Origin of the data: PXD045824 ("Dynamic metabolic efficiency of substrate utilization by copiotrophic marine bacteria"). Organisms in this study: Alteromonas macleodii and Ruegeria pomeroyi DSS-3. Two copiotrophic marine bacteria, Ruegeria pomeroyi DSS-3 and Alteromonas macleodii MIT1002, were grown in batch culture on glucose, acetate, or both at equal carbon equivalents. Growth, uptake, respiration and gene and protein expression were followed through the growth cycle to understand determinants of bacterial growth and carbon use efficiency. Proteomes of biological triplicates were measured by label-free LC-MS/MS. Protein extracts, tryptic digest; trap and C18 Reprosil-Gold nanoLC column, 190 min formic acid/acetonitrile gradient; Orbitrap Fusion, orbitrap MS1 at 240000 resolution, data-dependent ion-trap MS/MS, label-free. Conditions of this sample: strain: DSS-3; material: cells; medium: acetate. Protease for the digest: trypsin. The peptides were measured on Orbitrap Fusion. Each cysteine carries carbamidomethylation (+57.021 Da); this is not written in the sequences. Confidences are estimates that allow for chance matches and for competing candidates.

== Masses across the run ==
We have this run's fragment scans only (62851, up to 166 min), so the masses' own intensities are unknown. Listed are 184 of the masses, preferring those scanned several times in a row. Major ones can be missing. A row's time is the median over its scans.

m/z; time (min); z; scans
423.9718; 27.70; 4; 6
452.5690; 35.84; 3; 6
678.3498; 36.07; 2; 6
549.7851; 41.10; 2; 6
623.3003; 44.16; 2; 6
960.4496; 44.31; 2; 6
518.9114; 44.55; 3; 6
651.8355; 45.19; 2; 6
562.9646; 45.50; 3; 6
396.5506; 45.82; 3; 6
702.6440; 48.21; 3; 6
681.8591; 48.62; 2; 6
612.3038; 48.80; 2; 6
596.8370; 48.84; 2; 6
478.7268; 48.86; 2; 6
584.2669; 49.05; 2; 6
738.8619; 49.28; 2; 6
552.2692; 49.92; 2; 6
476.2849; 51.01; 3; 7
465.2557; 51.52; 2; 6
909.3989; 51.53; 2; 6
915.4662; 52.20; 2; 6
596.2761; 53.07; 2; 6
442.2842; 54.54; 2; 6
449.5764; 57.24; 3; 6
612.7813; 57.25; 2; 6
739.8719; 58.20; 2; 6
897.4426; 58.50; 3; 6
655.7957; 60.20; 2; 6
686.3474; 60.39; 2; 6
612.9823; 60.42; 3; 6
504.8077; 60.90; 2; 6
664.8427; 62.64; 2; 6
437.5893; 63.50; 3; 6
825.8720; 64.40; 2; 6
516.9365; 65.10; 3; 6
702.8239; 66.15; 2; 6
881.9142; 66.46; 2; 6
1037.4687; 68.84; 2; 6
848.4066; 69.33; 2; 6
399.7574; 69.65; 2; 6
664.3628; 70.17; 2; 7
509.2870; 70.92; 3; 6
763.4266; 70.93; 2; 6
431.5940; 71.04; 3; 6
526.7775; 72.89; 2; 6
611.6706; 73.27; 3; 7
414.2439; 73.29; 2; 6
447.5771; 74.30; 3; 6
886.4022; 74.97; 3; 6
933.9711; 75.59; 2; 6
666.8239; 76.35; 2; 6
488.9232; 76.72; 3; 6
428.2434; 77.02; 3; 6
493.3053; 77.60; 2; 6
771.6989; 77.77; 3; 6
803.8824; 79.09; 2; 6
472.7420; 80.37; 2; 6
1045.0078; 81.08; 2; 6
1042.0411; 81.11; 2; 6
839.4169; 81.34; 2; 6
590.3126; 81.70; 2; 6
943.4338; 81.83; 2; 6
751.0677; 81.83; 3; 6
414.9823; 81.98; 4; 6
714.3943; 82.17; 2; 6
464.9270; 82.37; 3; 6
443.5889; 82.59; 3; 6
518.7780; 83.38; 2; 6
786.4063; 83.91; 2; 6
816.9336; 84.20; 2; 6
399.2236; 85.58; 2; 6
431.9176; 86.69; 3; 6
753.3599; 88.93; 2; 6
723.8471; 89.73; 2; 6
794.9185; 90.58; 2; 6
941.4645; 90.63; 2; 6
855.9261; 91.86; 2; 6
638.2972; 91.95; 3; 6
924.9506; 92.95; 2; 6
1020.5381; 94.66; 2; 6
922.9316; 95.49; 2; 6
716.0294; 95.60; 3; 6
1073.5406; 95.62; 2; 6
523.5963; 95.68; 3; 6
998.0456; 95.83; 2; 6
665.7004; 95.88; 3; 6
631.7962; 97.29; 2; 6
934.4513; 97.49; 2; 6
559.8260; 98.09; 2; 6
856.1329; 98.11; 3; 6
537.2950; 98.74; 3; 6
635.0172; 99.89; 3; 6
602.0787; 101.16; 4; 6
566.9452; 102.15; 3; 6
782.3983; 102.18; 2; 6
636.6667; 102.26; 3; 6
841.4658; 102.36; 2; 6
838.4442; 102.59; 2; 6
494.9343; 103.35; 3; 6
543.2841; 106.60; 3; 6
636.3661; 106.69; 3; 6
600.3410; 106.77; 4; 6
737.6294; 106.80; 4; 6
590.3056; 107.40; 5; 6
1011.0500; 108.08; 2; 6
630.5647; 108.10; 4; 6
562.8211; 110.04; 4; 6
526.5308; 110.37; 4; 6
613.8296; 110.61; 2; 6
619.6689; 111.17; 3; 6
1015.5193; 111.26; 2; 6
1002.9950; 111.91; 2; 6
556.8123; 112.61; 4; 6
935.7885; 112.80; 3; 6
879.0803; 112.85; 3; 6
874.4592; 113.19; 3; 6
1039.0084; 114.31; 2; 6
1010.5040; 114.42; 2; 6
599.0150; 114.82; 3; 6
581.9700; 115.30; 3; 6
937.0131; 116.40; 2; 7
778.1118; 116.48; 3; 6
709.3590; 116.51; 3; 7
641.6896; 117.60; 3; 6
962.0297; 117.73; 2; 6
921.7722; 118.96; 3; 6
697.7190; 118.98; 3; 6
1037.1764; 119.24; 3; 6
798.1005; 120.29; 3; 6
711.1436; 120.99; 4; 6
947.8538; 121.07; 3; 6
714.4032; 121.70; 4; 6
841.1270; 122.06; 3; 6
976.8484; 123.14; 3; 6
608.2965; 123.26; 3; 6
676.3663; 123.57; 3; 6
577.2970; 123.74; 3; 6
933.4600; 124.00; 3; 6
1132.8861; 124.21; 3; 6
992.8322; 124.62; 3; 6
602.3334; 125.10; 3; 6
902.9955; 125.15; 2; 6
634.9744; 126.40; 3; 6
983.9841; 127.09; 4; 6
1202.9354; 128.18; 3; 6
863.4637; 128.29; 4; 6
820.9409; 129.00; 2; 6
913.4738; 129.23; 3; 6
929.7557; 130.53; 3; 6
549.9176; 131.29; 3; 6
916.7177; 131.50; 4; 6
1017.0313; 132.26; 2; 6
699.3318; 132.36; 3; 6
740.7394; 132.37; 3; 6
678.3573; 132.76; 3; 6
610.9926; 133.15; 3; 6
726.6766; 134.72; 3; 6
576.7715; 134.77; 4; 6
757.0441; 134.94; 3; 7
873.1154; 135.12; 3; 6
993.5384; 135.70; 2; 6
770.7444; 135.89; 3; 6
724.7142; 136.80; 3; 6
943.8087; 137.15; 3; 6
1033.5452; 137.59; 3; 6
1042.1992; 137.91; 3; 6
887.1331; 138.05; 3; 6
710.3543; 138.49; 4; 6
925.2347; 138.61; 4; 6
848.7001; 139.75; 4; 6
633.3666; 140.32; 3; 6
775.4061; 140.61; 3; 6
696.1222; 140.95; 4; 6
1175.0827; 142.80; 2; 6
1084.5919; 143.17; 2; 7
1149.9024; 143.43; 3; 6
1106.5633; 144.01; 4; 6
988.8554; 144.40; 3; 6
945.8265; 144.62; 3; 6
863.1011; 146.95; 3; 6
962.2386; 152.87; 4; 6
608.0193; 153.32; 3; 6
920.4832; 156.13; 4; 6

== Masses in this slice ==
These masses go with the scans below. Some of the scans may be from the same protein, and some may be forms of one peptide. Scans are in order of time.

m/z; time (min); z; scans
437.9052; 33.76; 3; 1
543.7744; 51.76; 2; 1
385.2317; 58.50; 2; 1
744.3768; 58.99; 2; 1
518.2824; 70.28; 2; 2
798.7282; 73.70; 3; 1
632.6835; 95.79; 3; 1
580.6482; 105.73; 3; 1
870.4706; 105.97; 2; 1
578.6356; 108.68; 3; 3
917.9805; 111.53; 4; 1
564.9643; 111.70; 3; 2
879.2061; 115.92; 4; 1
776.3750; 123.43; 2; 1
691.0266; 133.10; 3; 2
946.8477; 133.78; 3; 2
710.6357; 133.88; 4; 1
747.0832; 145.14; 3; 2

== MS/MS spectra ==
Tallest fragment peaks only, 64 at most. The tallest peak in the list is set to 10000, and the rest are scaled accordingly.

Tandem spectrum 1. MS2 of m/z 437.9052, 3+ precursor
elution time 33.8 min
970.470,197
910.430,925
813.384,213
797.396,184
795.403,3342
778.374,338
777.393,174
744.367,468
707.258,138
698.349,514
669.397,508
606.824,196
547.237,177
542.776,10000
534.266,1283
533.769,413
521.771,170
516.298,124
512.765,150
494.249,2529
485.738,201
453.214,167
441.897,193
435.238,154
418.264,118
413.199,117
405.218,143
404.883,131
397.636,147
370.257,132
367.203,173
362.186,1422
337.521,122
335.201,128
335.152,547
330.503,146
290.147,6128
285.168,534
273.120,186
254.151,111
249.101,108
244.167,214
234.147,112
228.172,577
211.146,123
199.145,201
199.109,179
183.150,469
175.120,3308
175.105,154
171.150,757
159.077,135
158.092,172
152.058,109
Explained peaks: 158.092: y1-NH3, 175.120: y1, 211.146: b2-NH3, 228.172: b2, 273.120: y2-NH3, 290.147: y2, 362.186: y9+++, 404.883: y10+++, 405.218: y10+++ M+1, 485.738: y8-NH3++, 494.249: y8++, 533.769: y9-H2O++, 534.266: y9-NH3++, 542.776: y9++, 606.824: y10++, 698.349: internal PLRSED, 970.470: y8-NH3
Possible identities: {"VKPPLRSEDDR": "99%"}

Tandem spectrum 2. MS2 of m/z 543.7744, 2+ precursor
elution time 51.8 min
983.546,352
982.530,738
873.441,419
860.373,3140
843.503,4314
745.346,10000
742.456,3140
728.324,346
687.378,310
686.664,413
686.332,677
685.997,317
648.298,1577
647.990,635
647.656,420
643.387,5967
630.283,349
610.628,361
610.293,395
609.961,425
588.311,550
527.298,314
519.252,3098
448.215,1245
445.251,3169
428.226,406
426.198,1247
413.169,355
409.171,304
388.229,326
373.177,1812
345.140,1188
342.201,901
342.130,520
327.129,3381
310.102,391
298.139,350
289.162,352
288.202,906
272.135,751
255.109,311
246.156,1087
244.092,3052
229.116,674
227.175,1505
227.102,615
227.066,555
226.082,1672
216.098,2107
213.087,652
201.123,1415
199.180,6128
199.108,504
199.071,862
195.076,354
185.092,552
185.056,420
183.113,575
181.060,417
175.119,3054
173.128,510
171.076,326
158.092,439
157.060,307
Explained peaks: 158.092: y1-NH3, 175.119: y1, 185.092: internal DP-CO, 199.108: internal PE-CO, 199.180: a2, 201.123: internal ID-CO, 213.087: internal DP, 227.102: internal PE, 227.175: b2, 229.116: internal ID, 272.135: y2-H2O, 298.139: internal PEA, 342.130: internal DPE, 342.201: b3, 373.177: y7++, 413.169: internal DPEA, 448.215: y4, 519.252: y5, 630.283: y6-H2O, 648.298: y6, 728.324: y7-NH3, 745.346: y7, 860.373: y8
Possible identities: {"LIDPEAGTDR": "99%"}
Probable co-eluting peptide: NETVVVGVNR [z=2] - 244.092: b2, 289.162: y2, 345.140: b3, 388.229: y3, 445.251: y4, 643.387: y6, 742.456: y7, 843.503: y8

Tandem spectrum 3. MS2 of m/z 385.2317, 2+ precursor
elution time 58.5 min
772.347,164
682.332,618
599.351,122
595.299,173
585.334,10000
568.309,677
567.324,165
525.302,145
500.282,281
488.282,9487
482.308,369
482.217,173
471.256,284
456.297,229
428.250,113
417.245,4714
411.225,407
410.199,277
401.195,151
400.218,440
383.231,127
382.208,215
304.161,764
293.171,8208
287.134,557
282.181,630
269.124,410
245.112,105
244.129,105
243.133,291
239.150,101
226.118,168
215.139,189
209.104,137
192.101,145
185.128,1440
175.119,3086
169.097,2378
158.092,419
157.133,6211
Explained peaks: 157.133: a2, 158.092: y1-NH3, 169.097: internal PA, 175.119: y1, 185.128: b2, 215.139: internal LE-CO, 243.133: internal LE, 282.181: b3, 287.134: y2-NH3, 293.171: y5++, 304.161: y2, 400.218: y3-NH3, 411.225: internal PALE, 417.245: y3, 471.256: y4-NH3, 488.282: y4, 567.324: y5-H2O, 568.309: y5-NH3, 585.334: y5
Possible identities: {"ALPALER": "98%"}

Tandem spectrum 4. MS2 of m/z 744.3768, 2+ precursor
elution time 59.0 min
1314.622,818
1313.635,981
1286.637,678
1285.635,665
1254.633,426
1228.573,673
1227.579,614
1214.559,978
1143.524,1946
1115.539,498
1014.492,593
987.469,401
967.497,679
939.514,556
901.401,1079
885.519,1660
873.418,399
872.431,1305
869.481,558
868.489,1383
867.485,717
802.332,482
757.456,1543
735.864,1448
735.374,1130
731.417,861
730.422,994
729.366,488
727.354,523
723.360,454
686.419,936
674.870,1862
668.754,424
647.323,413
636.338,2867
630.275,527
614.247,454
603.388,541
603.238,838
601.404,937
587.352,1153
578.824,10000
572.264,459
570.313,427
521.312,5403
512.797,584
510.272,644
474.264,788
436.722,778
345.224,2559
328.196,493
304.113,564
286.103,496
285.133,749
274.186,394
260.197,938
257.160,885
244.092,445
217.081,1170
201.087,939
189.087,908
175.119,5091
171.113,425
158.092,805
Explained peaks: 158.092: y1-NH3, 171.113: internal AV, 175.119: y1, 189.087: a2, 201.087: internal EA, 217.081: b2, 257.160: y2-NH3, 274.186: y2, 304.113: a3, 328.196: y3-NH3, 345.224: y3, 474.264: y4, 512.797: y9-NH3++, 521.312: y9++, 570.313: y10-NH3++, 572.264: b10++, 578.824: y10++, 587.352: y5, 603.238: b5, 636.338: y11++, 686.419: y6, 735.374: prec-H2O++, 735.864: prec-NH3++, 757.456: y7, 802.332: b7, 868.489: y8-NH3, 885.519: y8, 901.401: b8, 1014.492: b9, 1115.539: a10, 1143.524: b10, 1214.559: b11, 1254.633: y11-NH3, 1285.635: a12, 1286.637: a12 M+1, 1313.635: b12
Possible identities: {"SEDDRQAVIEAVR": "99%"}

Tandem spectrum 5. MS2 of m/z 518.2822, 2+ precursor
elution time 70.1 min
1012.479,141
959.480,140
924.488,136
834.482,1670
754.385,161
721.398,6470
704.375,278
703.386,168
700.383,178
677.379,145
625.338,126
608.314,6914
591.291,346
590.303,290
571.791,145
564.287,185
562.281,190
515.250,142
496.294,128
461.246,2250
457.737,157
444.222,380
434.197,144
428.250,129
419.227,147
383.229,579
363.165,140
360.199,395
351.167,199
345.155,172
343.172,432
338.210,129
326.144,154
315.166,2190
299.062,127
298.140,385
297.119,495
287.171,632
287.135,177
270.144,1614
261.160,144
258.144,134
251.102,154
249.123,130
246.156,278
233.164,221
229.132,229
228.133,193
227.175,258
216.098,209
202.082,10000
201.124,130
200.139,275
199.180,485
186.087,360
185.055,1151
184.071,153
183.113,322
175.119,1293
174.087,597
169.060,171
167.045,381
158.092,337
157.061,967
Explained peaks: 158.092: y1-NH3, 174.087: a2, 175.119: y1, 184.071: b2-H2O, 185.055: b2-NH3, 186.087: internal NA, 199.180: internal IL-CO, 200.139: internal NI-CO, 202.082: b2, 216.098: internal TN, 227.175: internal IL, 228.133: internal NI, 229.132: y2-NH3, 233.164: internal LF-CO, 246.156: y2, 249.123: internal FT, 261.160: internal LF, 287.135: internal TNA, 287.171: a3, 298.140: b3-NH3, 315.166: b3, 343.172: y3-NH3, 345.155: internal FTN-H2O, 360.199: y3, 363.165: internal FTN, 428.250: b4, 444.222: y4-NH3, 461.246: y4, 590.303: y5-H2O, 591.291: y5-NH3, 608.314: y5, 703.386: y6-H2O, 704.375: y6-NH3, 721.398: y6, 834.482: y7
Possible identities: {"SNILFTNAR": "99%"}

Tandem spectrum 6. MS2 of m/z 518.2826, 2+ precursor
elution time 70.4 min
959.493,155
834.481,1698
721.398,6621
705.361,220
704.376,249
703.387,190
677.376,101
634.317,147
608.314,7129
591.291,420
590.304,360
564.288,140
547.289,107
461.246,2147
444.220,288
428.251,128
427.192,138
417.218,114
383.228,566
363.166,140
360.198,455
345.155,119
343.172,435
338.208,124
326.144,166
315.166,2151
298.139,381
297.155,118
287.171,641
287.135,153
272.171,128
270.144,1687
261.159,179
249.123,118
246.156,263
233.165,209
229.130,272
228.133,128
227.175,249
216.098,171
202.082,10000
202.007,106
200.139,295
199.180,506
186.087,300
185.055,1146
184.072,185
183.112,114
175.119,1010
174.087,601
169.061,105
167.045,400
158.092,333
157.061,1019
Same precursor as scan 5 and at about the same time. The peaks in common include that scan's b4, y1, y2, y3, y4, y5, y6 and y7.
Explained peaks: 158.092: y1-NH3, 174.087: a2, 175.119: y1, 184.072: b2-H2O, 185.055: b2-NH3, 186.087: internal NA, 199.180: internal IL-CO, 200.139: internal NI-CO, 202.082: b2, 216.098: internal TN, 227.175: internal IL, 228.133: internal NI, 229.130: y2-NH3, 233.165: internal LF-CO, 246.156: y2, 249.123: internal FT, 261.159: internal LF, 287.135: internal TNA, 287.171: a3, 297.155: b3-H2O, 298.139: b3-NH3, 315.166: b3, 343.172: y3-NH3, 345.155: internal FTN-H2O, 360.198: y3, 363.166: internal FTN, 428.251: b4, 444.220: y4-NH3, 461.246: y4, 590.304: y5-H2O, 591.291: y5-NH3, 608.314: y5, 703.387: y6-H2O, 704.376: y6-NH3, 721.398: y6, 834.481: y7
Possible identities: {"SNILFTNAR": "99%"}

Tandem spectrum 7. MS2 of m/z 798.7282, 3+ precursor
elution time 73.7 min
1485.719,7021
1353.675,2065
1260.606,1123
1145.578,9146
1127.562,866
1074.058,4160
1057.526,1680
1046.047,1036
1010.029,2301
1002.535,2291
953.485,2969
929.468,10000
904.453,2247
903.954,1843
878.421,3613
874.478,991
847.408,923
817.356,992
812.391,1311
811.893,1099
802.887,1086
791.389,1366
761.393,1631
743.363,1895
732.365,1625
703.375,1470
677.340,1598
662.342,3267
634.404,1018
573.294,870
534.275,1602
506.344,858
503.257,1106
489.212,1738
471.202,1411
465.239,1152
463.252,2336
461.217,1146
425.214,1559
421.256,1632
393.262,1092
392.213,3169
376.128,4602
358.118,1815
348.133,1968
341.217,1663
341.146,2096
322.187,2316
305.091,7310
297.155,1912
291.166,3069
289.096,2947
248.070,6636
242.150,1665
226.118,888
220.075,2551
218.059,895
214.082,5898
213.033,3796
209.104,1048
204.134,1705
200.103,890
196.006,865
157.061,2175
Explained peaks: 200.103: internal GAA, 204.134: y2, 209.104: internal AH, 218.059: internal CG, 220.075: a2, 226.118: internal PQ, 242.150: internal GAL, 248.070: b2, 289.096: internal CGA, 291.166: y3, 305.091: b3, 322.187: internal IAH, 341.146: internal PQD, 341.217: internal GALV, 348.133: a4, 358.118: b4-H2O, 376.128: b4, 392.213: y4, 421.256: internal VIAH, 461.217: a5, 463.252: y5, 471.202: b5-H2O, 489.212: b5, 573.294: y13++, 662.342: y8, 743.363: y16++, 791.389: y9, 802.887: y17-H2O++, 811.893: y17++, 812.391: y17++ M+1, 847.408: y18++, 878.421: y10, 903.954: y19++, 904.453: y19++ M+1, 953.485: y20++, 1010.029: y21++, 1074.058: y23++, 1127.562: y13-H2O, 1145.578: y13, 1260.606: y14, 1485.719: y16
Possible identities: {"SCGALVIAHPQDPGLSEGAAATSGK": "99%"}
Probable co-eluting peptide: SDESGVELVQPAQQPETVEAQR [z=3] - 503.257: y4, 703.375: y6, 817.356: b8, 929.468: y8, 1057.526: y9, 1353.675: y12

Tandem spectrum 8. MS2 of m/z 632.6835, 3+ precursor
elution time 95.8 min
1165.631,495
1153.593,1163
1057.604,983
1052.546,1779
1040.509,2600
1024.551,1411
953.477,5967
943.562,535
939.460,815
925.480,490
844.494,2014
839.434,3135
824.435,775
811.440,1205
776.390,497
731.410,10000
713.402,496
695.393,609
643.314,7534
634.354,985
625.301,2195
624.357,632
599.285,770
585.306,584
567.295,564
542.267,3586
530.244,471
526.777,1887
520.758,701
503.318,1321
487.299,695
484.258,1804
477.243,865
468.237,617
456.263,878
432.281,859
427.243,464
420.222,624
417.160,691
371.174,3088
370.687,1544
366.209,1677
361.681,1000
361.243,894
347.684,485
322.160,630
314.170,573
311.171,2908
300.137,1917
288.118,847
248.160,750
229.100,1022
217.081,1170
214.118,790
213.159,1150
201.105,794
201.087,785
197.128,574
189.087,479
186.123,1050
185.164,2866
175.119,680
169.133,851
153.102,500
Explained peaks: 169.133: internal PV-CO, 186.123: internal VN-CO, 189.087: internal DT-CO, 197.128: internal PV, 201.105: internal PM-CO, 214.118: internal VN, 217.081: internal DT, 229.100: internal PM, 248.160: y2, 288.118: internal ADT, 300.137: internal PMA, 311.171: internal PVN, 322.160: b6++, 361.243: y3, 361.681: b7-H2O++, 366.209: y7++, 370.687: b7++, 371.174: internal PMAA, 420.222: b8++, 427.243: b4, 432.281: y4, 468.237: b9-H2O++, 477.243: b9++, 484.258: internal PMAAL, 503.318: y5, 526.777: b10++, 542.267: b5, 585.306: internal PMAALT, 625.301: b6-H2O, 634.354: y6, 643.314: b6, 713.402: y7-H2O, 731.410: y7, 811.440: a8, 839.434: b8, 844.494: y8, 925.480: a9, 943.562: y9, 953.477: b9, 1024.551: a10, 1052.546: b10, 1057.604: y10, 1165.631: b11
Possible identities: {"RAQADTPVNVLPMAALTK": "99%"}
Probable co-eluting peptide: VLSEAELITDEAHAQLR [z=3] - 175.119: y1, 213.159: b2, 487.299: y4, 624.357: y5, 695.393: y6, 824.435: y7, 939.460: y8, 1040.509: y9, 1153.593: y10

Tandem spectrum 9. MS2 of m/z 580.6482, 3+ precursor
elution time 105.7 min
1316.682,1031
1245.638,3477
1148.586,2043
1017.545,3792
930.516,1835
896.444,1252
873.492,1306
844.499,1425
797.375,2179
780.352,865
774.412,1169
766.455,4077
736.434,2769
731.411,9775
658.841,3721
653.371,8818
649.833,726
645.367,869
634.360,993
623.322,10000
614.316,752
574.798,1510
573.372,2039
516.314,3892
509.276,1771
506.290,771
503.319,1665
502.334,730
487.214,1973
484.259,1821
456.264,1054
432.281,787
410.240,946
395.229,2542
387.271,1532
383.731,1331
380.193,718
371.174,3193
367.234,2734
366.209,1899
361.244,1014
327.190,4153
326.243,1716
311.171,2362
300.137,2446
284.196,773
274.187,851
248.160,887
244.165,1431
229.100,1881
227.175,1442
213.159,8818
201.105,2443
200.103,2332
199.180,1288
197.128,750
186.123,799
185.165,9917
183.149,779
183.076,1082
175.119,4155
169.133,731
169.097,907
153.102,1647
Relative to scan 8, the neutral mass is about 156.11 Da lighter. The peaks in common include that scan's y2, y3, y4, y5, y6, y7, y7++ and y8. Shifted by that mass: scan 8's b6 to 487.214 (b5 here), b9 to 797.375 (b8 here), b10 to 896.444 (b9 here).
Explained peaks: 183.076: b2-NH3, 200.103: b2, 248.160: y2, 361.244: y3, 366.209: y7++, 432.281: y4, 487.214: b5, 503.319: y5, 634.360: y6, 731.411: y7, 780.352: b8-NH3, 797.375: b8, 844.499: y8, 896.444: b9
Possible identities: {"AQADTPVNVLPMAALTK": "99%"}
Probable co-eluting peptide: VLLVAPMSGHYATLLR [z=3] - 175.119: y1, 213.159: b2, 326.243: b3, 502.334: y4, 573.372: y5, 736.434: y6, 873.492: y7, 930.516: y8, 1017.545: y9, 1148.586: y10, 1245.638: y11, 1316.682: y12

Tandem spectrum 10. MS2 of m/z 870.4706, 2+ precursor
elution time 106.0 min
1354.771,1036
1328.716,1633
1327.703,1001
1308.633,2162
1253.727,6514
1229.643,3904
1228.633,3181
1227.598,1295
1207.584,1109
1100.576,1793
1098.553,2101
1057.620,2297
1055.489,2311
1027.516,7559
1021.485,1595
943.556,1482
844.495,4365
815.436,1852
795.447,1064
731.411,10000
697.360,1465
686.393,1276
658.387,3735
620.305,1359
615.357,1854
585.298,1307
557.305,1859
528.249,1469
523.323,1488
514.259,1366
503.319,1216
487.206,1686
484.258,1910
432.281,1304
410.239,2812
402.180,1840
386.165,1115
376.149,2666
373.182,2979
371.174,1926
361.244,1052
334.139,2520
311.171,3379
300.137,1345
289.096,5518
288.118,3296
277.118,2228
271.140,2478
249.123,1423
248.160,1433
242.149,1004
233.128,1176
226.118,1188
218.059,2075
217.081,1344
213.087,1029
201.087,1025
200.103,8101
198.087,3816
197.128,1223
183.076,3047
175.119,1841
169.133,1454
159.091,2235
Same neutral mass as scan 9, at another charge and at about the same time. Recurring here: scan 9's b2, y2, y3, y4, y5, y7 and y8.
Explained peaks: 183.076: b2-NH3, 200.103: b2, 248.160: y2, 271.140: b3, 288.118: internal ADT, 300.137: internal PMA, 311.171: internal PVN, 361.244: y3, 371.174: internal PMAA, 386.165: b4, 410.239: internal PVNV, 432.281: y4, 484.258: internal PMAAL, 503.319: y5, 523.323: internal PVNVL, 731.411: y7, 844.495: y8, 943.556: y9, 1253.727: y12, 1354.771: y13
Possible identities: {"AQADTPVNVLPMAALTK": "99%"}
Probable co-eluting peptide: RTDPQVGDWLAAAEAPDEAGAAQLR [z=3] - 175.119: y1, 373.182: b3, 615.357: y6, 686.393: y7, 697.360: b6, 815.436: y8, 1027.516: y10, 1055.489: b9, 1098.553: y11, 1227.598: y12

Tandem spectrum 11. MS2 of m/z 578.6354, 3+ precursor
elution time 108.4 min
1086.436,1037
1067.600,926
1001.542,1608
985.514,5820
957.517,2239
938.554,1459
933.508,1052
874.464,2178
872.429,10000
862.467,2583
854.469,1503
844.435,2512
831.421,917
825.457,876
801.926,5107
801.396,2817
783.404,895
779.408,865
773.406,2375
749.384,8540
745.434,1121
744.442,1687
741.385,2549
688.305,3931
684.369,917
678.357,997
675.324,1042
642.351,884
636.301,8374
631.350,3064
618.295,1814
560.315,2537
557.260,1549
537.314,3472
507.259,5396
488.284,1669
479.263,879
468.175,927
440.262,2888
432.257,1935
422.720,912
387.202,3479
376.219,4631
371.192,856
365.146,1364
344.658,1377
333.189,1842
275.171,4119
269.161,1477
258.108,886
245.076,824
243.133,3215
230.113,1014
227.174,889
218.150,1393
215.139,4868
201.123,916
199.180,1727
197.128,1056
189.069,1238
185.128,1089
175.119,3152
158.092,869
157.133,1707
Explained peaks: 157.133: internal IA-CO, 185.128: internal IA, 189.069: b2, 199.180: internal LL-CO, 201.123: y2-NH3, 218.150: y2, 227.174: internal LL, 230.113: internal TGA, 275.171: y3, 344.658: b6++, 376.219: y4, 507.259: y5, 618.295: y6-H2O, 636.301: y6, 688.305: b6, 749.384: y7, 801.396: b7, 801.926: y15++, 844.435: a8, 862.467: y8, 872.429: b8, 933.508: y9, 957.517: a9, 985.514: b9
Possible identities: {"MGLDRDIALLEMTGAK": "99%"}
Probable co-eluting peptide: LEQLNRLEALKQELAQVSAR [z=4] - 175.119: y1, 243.133: b2, 333.189: y3, 371.192: b3, 432.257: y4, 560.315: y5, 631.350: y6, 1001.542: y9

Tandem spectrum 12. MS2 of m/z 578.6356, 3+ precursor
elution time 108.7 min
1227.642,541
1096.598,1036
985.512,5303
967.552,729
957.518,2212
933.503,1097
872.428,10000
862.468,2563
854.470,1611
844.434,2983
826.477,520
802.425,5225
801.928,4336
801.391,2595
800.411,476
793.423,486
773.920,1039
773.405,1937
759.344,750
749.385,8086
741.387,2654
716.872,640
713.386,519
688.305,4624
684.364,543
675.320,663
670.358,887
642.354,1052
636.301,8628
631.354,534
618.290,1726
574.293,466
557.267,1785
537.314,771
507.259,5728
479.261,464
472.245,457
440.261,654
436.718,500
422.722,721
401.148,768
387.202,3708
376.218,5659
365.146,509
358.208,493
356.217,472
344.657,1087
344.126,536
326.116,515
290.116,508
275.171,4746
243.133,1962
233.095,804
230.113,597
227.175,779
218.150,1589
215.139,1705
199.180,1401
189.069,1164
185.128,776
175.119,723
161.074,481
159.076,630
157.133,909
Same precursor as scan 11 and at about the same time. Shared peaks include scan 11's y3, y4, y5, y6, y7, y8, y9 and y15++.
Explained peaks: 157.133: internal IA-CO, 159.076: internal TG, 161.074: a2, 185.128: internal IA, 189.069: b2, 199.180: internal LL-CO, 215.139: internal LE-CO, 218.150: y2, 227.175: internal LL, 230.113: internal TGA, 233.095: internal MT, 243.133: internal LE, 275.171: y3, 290.116: internal MTG, 344.657: b6++, 356.217: internal LLE, 358.208: y4-H2O, 376.218: y4, 436.718: b8++, 507.259: y5, 618.290: y6-H2O, 636.301: y6, 688.305: b6, 716.872: y13++, 749.385: y7, 801.391: b7, 801.928: y15++, 802.425: y15++ M+1, 844.434: a8, 862.468: y8, 872.428: b8, 933.503: y9, 957.518: a9, 985.512: b9, 1227.642: b11
Possible identities: {"MGLDRDIALLEMTGAK": "99%"}

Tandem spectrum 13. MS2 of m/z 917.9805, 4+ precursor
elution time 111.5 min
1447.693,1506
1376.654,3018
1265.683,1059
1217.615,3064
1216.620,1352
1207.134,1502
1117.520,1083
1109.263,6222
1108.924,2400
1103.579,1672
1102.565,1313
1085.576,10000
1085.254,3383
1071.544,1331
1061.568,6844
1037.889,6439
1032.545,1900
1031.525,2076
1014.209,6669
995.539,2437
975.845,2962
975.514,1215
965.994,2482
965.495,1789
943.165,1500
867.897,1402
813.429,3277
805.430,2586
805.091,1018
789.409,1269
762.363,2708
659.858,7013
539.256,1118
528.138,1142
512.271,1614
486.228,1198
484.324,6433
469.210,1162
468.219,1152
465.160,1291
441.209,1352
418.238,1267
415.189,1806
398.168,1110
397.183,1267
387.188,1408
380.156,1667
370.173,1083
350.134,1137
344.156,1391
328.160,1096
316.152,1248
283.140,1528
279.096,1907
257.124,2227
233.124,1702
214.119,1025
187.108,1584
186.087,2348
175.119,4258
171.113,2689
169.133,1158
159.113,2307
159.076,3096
Explained peaks: 159.076: b2, 175.119: y1, 186.087: internal AGG, 214.119: internal AAA, 257.124: internal AGQ, 283.140: internal NPA, 328.160: internal AGQA, 344.156: b4, 397.183: b5-H2O, 398.168: b5-NH3, 415.189: b5, 468.219: b6-H2O, 469.210: b6-NH3, 484.324: internal IITR, 486.228: b6, 539.256: b7-H2O, 659.858: y11++, 943.165: y25+++, 965.495: y17++, 965.994: y17++ M+1, 1014.209: y28+++, 1037.889: y29+++, 1061.568: b23++, 1071.544: y19++, 1085.254: y31+++, 1103.579: y9-NH3, 1108.924: y32+++, 1109.263: y32+++ M+1, 1217.615: b26-NH3++
Possible identities: {"SAGQAAAAGGVTTIITRPDTNPAIDTPEALEFVTRR isolated at M+1": "90%"}

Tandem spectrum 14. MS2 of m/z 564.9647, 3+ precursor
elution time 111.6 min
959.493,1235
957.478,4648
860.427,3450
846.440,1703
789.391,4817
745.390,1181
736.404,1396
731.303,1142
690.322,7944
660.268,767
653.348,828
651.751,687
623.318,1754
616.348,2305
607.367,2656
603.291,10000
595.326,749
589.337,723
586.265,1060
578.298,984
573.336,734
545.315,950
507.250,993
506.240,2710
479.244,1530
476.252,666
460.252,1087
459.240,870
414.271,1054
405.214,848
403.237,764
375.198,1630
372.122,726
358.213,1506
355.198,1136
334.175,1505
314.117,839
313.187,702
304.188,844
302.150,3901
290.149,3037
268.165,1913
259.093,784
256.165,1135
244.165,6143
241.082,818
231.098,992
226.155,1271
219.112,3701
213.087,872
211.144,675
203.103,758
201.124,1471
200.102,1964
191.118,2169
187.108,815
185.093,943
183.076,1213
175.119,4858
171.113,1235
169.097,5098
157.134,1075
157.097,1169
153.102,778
Explained peaks: 157.097: internal SP-CO, 169.097: internal PA, 171.113: internal GL, 175.119: y1, 185.093: internal SP, 187.108: internal VS, 191.118: a2, 211.144: internal LP, 219.112: b2, 256.165: internal AAL, 268.165: internal GLP, 290.149: b3, 302.150: y5++, 334.175: internal LYG, 355.198: internal PAVS, 375.198: y3, 403.237: b4, 405.214: internal ALYG, 479.244: y9++, 506.240: y4, 586.265: y5-NH3, 595.326: a6, 603.291: y5, 623.318: b6, 690.322: y6, 736.404: b7, 789.391: y7, 860.427: y8, 957.478: y9
Possible identities: {"FAALYGLPAVSPMAER": "99%"}
Probable co-eluting peptide: AQEEMAALTEAMGLPK [z=3] - 200.102: b2, 244.165: y2, 414.271: y4, 616.348: y6, 660.268: b6, 731.303: b7, 745.390: y7, 846.440: y8

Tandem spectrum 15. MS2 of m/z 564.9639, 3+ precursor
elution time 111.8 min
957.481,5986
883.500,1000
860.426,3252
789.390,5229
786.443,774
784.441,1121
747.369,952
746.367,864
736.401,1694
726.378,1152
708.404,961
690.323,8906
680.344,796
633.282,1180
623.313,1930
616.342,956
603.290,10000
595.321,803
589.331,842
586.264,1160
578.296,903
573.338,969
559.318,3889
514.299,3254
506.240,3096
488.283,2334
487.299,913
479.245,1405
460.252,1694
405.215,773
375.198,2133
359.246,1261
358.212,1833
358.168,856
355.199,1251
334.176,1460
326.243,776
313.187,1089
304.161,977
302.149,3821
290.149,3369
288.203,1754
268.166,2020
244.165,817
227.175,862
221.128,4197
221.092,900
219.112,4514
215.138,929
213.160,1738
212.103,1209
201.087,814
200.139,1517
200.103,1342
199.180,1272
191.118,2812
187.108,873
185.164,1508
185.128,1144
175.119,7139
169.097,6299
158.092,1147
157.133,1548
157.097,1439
The same precursor as scan 14 and at about the same time. Recurring here: scan 14's y4, y5, y5++, y6, y7, y8, y9 and y9++.
Explained peaks: 157.133: internal AL-CO, 158.092: y1-NH3, 169.097: internal PA, 175.119: y1, 185.128: internal AL, 187.108: internal VS, 191.118: a2, 201.087: internal AE, 219.112: b2, 221.092: internal YG, 268.166: internal GLP, 290.149: b3, 302.149: y5++, 304.161: y2, 334.176: internal LYG, 355.199: internal PAVS, 358.168: y3-NH3, 375.198: y3, 405.215: internal ALYG, 479.245: y9++, 506.240: y4, 586.264: y5-NH3, 595.321: a6, 603.290: y5, 623.313: b6, 690.323: y6, 708.404: a7, 736.401: b7, 789.390: y7, 860.426: y8, 957.481: y9
Possible identities: {"FAALYGLPAVSPMAER": "99%"}
Probable co-eluting peptide: VLLIEDEPNIAEAIR [z=3] - 213.160: b2, 288.203: y2, 326.243: b3, 488.283: y4, 559.318: y5, 786.443: y7, 883.500: y8

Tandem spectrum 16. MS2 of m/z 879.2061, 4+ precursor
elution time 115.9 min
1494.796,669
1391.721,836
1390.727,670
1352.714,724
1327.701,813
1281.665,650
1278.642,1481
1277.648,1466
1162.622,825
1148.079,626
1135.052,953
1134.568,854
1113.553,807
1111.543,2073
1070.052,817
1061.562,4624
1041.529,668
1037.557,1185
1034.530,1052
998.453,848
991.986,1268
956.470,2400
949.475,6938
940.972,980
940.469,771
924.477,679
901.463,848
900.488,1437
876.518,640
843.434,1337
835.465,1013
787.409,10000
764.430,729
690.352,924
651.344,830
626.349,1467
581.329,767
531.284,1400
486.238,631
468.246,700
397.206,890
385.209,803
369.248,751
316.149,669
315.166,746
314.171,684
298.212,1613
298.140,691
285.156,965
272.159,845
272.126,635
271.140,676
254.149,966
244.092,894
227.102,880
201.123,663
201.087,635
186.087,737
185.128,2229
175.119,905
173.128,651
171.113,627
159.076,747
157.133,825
Explained peaks: 159.076: b2, 175.119: y1, 186.087: internal AGG, 271.140: internal QAA, 285.156: internal AAAA, 298.140: internal PEA, 314.171: internal EAL, 315.166: internal GGVT, 397.206: internal PAID, 486.238: b6, 531.284: y9++, 651.344: y5, 764.430: y6, 835.465: y7, 1061.562: y9, 1113.553: y20-NH3++, 1162.622: y10, 1277.648: y11, 1278.642: y11 M+1, 1327.701: y24-NH3++, 1352.714: b16-H2O, 1390.727: y12, 1391.721: y12 M+1
Possible identities: {"SAGQAAAAGGVTTIITRPDTNPAIDTPEALEFVTR isolated at M+2": "80%", "SAGQAAAAGGVTTIITRPDTN(deam)PAIDTPEALEFVTR isolated at M+1": "5%"}

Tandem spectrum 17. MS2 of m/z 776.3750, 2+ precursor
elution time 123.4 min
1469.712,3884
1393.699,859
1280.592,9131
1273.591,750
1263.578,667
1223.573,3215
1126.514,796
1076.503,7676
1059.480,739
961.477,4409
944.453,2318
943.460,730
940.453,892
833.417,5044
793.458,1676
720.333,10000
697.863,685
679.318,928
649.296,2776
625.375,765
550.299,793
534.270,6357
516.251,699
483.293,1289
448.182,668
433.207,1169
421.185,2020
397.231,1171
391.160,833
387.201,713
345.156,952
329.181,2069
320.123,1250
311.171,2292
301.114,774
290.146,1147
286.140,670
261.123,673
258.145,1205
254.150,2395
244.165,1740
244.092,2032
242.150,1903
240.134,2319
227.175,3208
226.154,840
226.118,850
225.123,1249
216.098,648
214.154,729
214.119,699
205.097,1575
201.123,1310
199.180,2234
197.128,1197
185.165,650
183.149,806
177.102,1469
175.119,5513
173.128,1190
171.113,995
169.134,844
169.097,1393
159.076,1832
Explained peaks: 159.076: b2, 171.113: internal IG, 173.128: internal SI-CO, 175.119: y1, 177.102: internal GF-CO, 201.123: internal SI, 205.097: internal GF, 214.154: internal QI-CO, 216.098: internal DQ-CO, 240.134: internal SIG-H2O, 242.150: internal QI, 244.092: internal DQ, 244.165: a3, 254.150: b3-H2O, 258.145: internal SIG, 290.146: y2, 311.171: b4-H2O, 320.123: internal GFD, 329.181: b4, 391.160: internal FDQ, 421.185: y3, 433.207: internal IGFD, 448.182: internal GFDQ, 534.270: y4, 649.296: y5, 720.333: y6, 833.417: y7, 943.460: y8-H2O, 944.453: y8-NH3, 961.477: y8, 1059.480: y9-NH3, 1076.503: y9, 1223.573: y10, 1280.592: y11
Possible identities: {"ASIGFDQIADLMDR": "99%"}

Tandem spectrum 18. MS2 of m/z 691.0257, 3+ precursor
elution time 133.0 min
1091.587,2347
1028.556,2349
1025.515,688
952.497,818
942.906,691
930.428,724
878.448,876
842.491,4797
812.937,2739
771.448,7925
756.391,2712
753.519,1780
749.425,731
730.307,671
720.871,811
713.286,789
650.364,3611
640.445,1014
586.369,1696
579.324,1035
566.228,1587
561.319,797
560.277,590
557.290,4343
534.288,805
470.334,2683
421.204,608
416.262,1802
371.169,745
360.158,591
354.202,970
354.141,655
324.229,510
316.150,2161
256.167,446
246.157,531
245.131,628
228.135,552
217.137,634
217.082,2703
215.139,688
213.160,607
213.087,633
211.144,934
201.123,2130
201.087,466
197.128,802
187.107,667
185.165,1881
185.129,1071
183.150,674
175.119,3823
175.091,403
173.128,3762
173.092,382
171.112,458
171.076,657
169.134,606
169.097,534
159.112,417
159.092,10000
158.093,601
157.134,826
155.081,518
Explained peaks: 157.134: internal LA-CO, 158.093: y1-NH3, 159.092: W immonium, 171.112: internal GL, 173.128: internal LS-CO, 175.119: y1, 185.129: internal LA, 201.123: internal LS, 213.087: internal PD, 228.135: internal GLG, 246.157: y2, 354.141: b3-NH3, 360.158: internal PDF, 371.169: b3, 416.262: y4, 566.228: b5-NH3, 586.369: y6, 713.286: b6-NH3, 730.307: b6, 771.448: y8, 842.491: y9, 930.428: b8, 1025.515: b9-H2O, 1028.556: y10
Possible identities: {"QQNPDFLSLWAGQGLGLAR": "99%"}

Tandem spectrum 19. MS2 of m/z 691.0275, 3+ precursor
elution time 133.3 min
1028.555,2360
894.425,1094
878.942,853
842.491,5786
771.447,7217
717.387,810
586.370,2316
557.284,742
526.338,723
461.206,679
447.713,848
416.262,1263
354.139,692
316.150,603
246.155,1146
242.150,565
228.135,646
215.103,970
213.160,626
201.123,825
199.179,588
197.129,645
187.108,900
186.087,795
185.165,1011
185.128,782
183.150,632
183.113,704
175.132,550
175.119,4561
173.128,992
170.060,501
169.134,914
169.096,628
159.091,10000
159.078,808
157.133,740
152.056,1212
Same precursor as scan 18 and at about the same time. Recurring here: that scan's y1, y2, y4, y6, y8, y9 and y10.
Explained peaks: 157.133: internal LA-CO, 159.091: W immonium, 173.128: internal LS-CO, 175.119: y1, 183.113: internal LS-H2O, 185.128: internal LA, 186.087: internal GQ, 201.123: internal LS, 228.135: internal GLG, 242.150: internal GLA, 246.155: y2, 354.139: b3-NH3, 416.262: y4, 586.370: y6, 771.447: y8, 842.491: y9, 1028.555: y10
Possible identities: {"QQNPDFLSLWAGQGLGLAR": "90%"}

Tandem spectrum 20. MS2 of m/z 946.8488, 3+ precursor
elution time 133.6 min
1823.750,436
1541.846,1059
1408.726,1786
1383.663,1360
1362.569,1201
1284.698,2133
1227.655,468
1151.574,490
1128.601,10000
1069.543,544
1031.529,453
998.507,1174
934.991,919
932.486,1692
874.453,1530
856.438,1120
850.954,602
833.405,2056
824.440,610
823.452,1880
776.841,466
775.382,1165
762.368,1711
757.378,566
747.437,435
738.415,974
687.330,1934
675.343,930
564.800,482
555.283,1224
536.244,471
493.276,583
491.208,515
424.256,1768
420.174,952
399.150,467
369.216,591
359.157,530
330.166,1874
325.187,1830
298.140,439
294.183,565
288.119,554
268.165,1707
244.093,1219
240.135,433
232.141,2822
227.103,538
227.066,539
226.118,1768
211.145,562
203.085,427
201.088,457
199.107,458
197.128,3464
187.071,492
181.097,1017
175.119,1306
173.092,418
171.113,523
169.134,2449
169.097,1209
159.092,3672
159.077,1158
Explained peaks: 175.119: y1, 203.085: b2, 232.141: y2, 325.187: internal VPQ, 330.166: internal ITD, 424.256: internal VPQV, 564.800: y12++, 675.343: y7, 757.378: b8-H2O, 762.368: y8, 775.382: b8, 833.405: y9, 856.438: b9-H2O, 874.453: b9, 932.486: y10, 1031.529: y11, 1128.601: y12, 1227.655: y13, 1284.698: y14, 1541.846: y17
Possible identities: {"AMVGTMALVPQVVSAVGVPVVASGGITDGR": "90%"}

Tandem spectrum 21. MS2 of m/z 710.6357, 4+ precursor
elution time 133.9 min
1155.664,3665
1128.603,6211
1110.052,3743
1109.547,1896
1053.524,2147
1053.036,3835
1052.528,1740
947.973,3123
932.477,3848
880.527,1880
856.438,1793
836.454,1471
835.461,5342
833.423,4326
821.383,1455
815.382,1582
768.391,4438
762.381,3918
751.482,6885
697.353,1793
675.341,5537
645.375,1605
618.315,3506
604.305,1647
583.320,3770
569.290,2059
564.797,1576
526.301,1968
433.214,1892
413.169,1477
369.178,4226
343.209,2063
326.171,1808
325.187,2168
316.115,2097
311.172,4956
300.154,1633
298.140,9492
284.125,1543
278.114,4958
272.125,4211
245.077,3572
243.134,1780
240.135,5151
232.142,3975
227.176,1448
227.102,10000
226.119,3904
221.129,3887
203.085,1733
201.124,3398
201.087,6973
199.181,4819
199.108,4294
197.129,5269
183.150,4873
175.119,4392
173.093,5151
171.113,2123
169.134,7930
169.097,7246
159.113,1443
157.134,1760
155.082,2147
Explained peaks: 175.119: y1, 203.085: b2, 232.142: y2, 564.797: y12++, 618.315: y6, 675.341: y7, 762.381: y8, 833.423: y9, 856.438: b9-H2O, 932.477: y10, 1128.603: y12
Possible identities: {"AMVGTMALVPQVVSAVGVPVVASGGITDGR isolated at M+1": "90%"}

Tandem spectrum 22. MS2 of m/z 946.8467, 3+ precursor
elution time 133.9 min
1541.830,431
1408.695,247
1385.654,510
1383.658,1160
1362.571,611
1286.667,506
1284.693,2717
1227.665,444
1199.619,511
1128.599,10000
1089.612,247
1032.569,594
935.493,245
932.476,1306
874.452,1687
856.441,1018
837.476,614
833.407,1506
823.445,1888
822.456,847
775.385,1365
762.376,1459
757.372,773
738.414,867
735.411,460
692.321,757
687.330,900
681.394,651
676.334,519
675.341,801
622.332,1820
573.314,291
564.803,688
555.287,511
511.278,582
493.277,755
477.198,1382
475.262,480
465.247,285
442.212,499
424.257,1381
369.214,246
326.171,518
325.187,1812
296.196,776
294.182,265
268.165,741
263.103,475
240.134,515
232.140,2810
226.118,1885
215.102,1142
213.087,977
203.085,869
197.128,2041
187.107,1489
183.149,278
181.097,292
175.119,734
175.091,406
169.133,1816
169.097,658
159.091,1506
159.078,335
Same precursor as scan 20 and at about the same time. Shared peaks include scan 20's y8, y9, y10, y12, y12++, y13, y14 and y17.
Explained peaks: 159.078: internal GT, 169.097: internal VS-H2O, 169.133: internal VP-CO, 175.091: a2, 175.119: y1, 187.107: internal VS, 197.128: internal VP, 203.085: b2, 226.118: internal PQ, 232.140: y2, 296.196: internal VPV, 325.187: internal VPQ, 424.257: internal VPQV, 442.212: b5-H2O, 564.803: y12++, 675.341: y7, 757.372: b8-H2O, 762.376: y8, 775.385: b8, 833.407: y9, 856.441: b9-H2O, 874.452: b9, 932.476: y10, 1032.569: y22++, 1128.599: y12, 1227.665: y13, 1284.693: y14, 1541.830: y17
Possible identities: {"AMVGTMALVPQVVSAVGVPVVASGGITDGR": "90%"}
Probable co-eluting peptide: DVFDVPDLATTNDDIVNGTHVSEDGAGPLSLFTAQR [z=4] - 215.102: b2, 475.262: y4, 477.198: b4, 622.332: y5, 735.411: y6

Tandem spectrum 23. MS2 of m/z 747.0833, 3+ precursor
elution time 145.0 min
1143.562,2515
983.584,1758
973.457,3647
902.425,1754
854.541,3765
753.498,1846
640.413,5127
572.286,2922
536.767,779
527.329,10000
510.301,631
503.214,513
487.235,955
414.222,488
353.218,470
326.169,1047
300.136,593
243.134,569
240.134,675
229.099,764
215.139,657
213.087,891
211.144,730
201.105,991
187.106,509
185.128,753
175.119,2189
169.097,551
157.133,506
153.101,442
Explained peaks: 157.133: internal AL-CO, 169.097: internal PA, 175.119: y1, 185.128: internal AL, 211.144: b2, 215.139: internal TL, 240.134: internal PAA, 243.134: internal LE, 353.218: internal LPAA, 503.214: internal PFEE, 510.301: y5-NH3, 527.329: y5, 640.413: y6, 753.498: y7, 854.541: y8, 902.425: b9, 973.457: b10, 983.584: y9, 1143.562: b12
Possible identities: {"LPFEEAASGAVALETLLPAALR": "90%"}

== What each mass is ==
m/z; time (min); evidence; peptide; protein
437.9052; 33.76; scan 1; VKPPLRSEDDR; Dihydroorotase, multifunctional complex type (Q5LX78)
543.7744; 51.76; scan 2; LIDPEAGTDR; Dihydroorotase, multifunctional complex type (Q5LX78)
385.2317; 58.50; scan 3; ALPALER; Dihydroorotase, multifunctional complex type (Q5LX78)
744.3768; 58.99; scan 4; SEDDRQAVIEAVR; Dihydroorotase, multifunctional complex type (Q5LX78)
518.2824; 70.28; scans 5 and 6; SNILFTNAR; Dihydroorotase, multifunctional complex type (Q5LX78)
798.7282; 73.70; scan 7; SCGALVIAHPQDPGLSEGAAATSGK; Dihydroorotase, multifunctional complex type (Q5LX78)
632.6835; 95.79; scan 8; RAQADTPVNVLPMAALTK; Dihydroorotase, multifunctional complex type (Q5LX78)
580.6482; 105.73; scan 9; AQADTPVNVLPMAALTK; Dihydroorotase, multifunctional complex type (Q5LX78)
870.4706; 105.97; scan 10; AQADTPVNVLPMAALTK; Dihydroorotase, multifunctional complex type (Q5LX78)
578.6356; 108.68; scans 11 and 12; MGLDRDIALLEMTGAK; Dihydroorotase, multifunctional complex type (Q5LX78)
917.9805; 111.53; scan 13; SAGQAAAAGGVTTIITRPDTNPAIDTPEALEFVTRR isolated at M+1; Dihydroorotase, multifunctional complex type (Q5LX78)
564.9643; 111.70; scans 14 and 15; FAALYGLPAVSPMAER; Dihydroorotase, multifunctional complex type (Q5LX78)
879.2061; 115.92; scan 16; SAGQAAAAGGVTTIITRPDTNPAIDTPEALEFVTR isolated at M+2 (uncertain); Dihydroorotase, multifunctional complex type (Q5LX78)
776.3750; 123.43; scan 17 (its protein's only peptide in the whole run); ASIGFDQIADLMDR; Heat shock protein, Hsp20 family (Q5LMS8) (rests on one peptide)
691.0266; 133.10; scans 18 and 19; QQNPDFLSLWAGQGLGLAR; Nitronate monooxygenase (Q5LKQ6)
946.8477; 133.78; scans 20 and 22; AMVGTMALVPQVVSAVGVPVVASGGITDGR; Nitronate monooxygenase (Q5LKQ6)
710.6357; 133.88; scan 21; AMVGTMALVPQVVSAVGVPVVASGGITDGR isolated at M+1; Nitronate monooxygenase (Q5LKQ6)
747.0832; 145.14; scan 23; LPFEEAASGAVALETLLPAALR; Dihydroorotase, multifunctional complex type (Q5LX78)

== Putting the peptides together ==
- Scans 1, 2, 3, 4, 5, 6, 7, 8, 9, 10, 11, 12, 13, 14, 15, 16 and 23: 13 peptides of Dihydroorotase, multifunctional complex type (SPO0284, Q5LX78). These scans cover residues 2-20, 81-133, 176-232, 243-249, 282-300 and 321-342 of its 429 residues.
- Scans 18, 19, 20, 21 and 22: 2 peptides of Nitronate monooxygenase (SPOA0325, Q5LKQ6). These scans cover residues 193-222 and 314-332 of its 358 residues.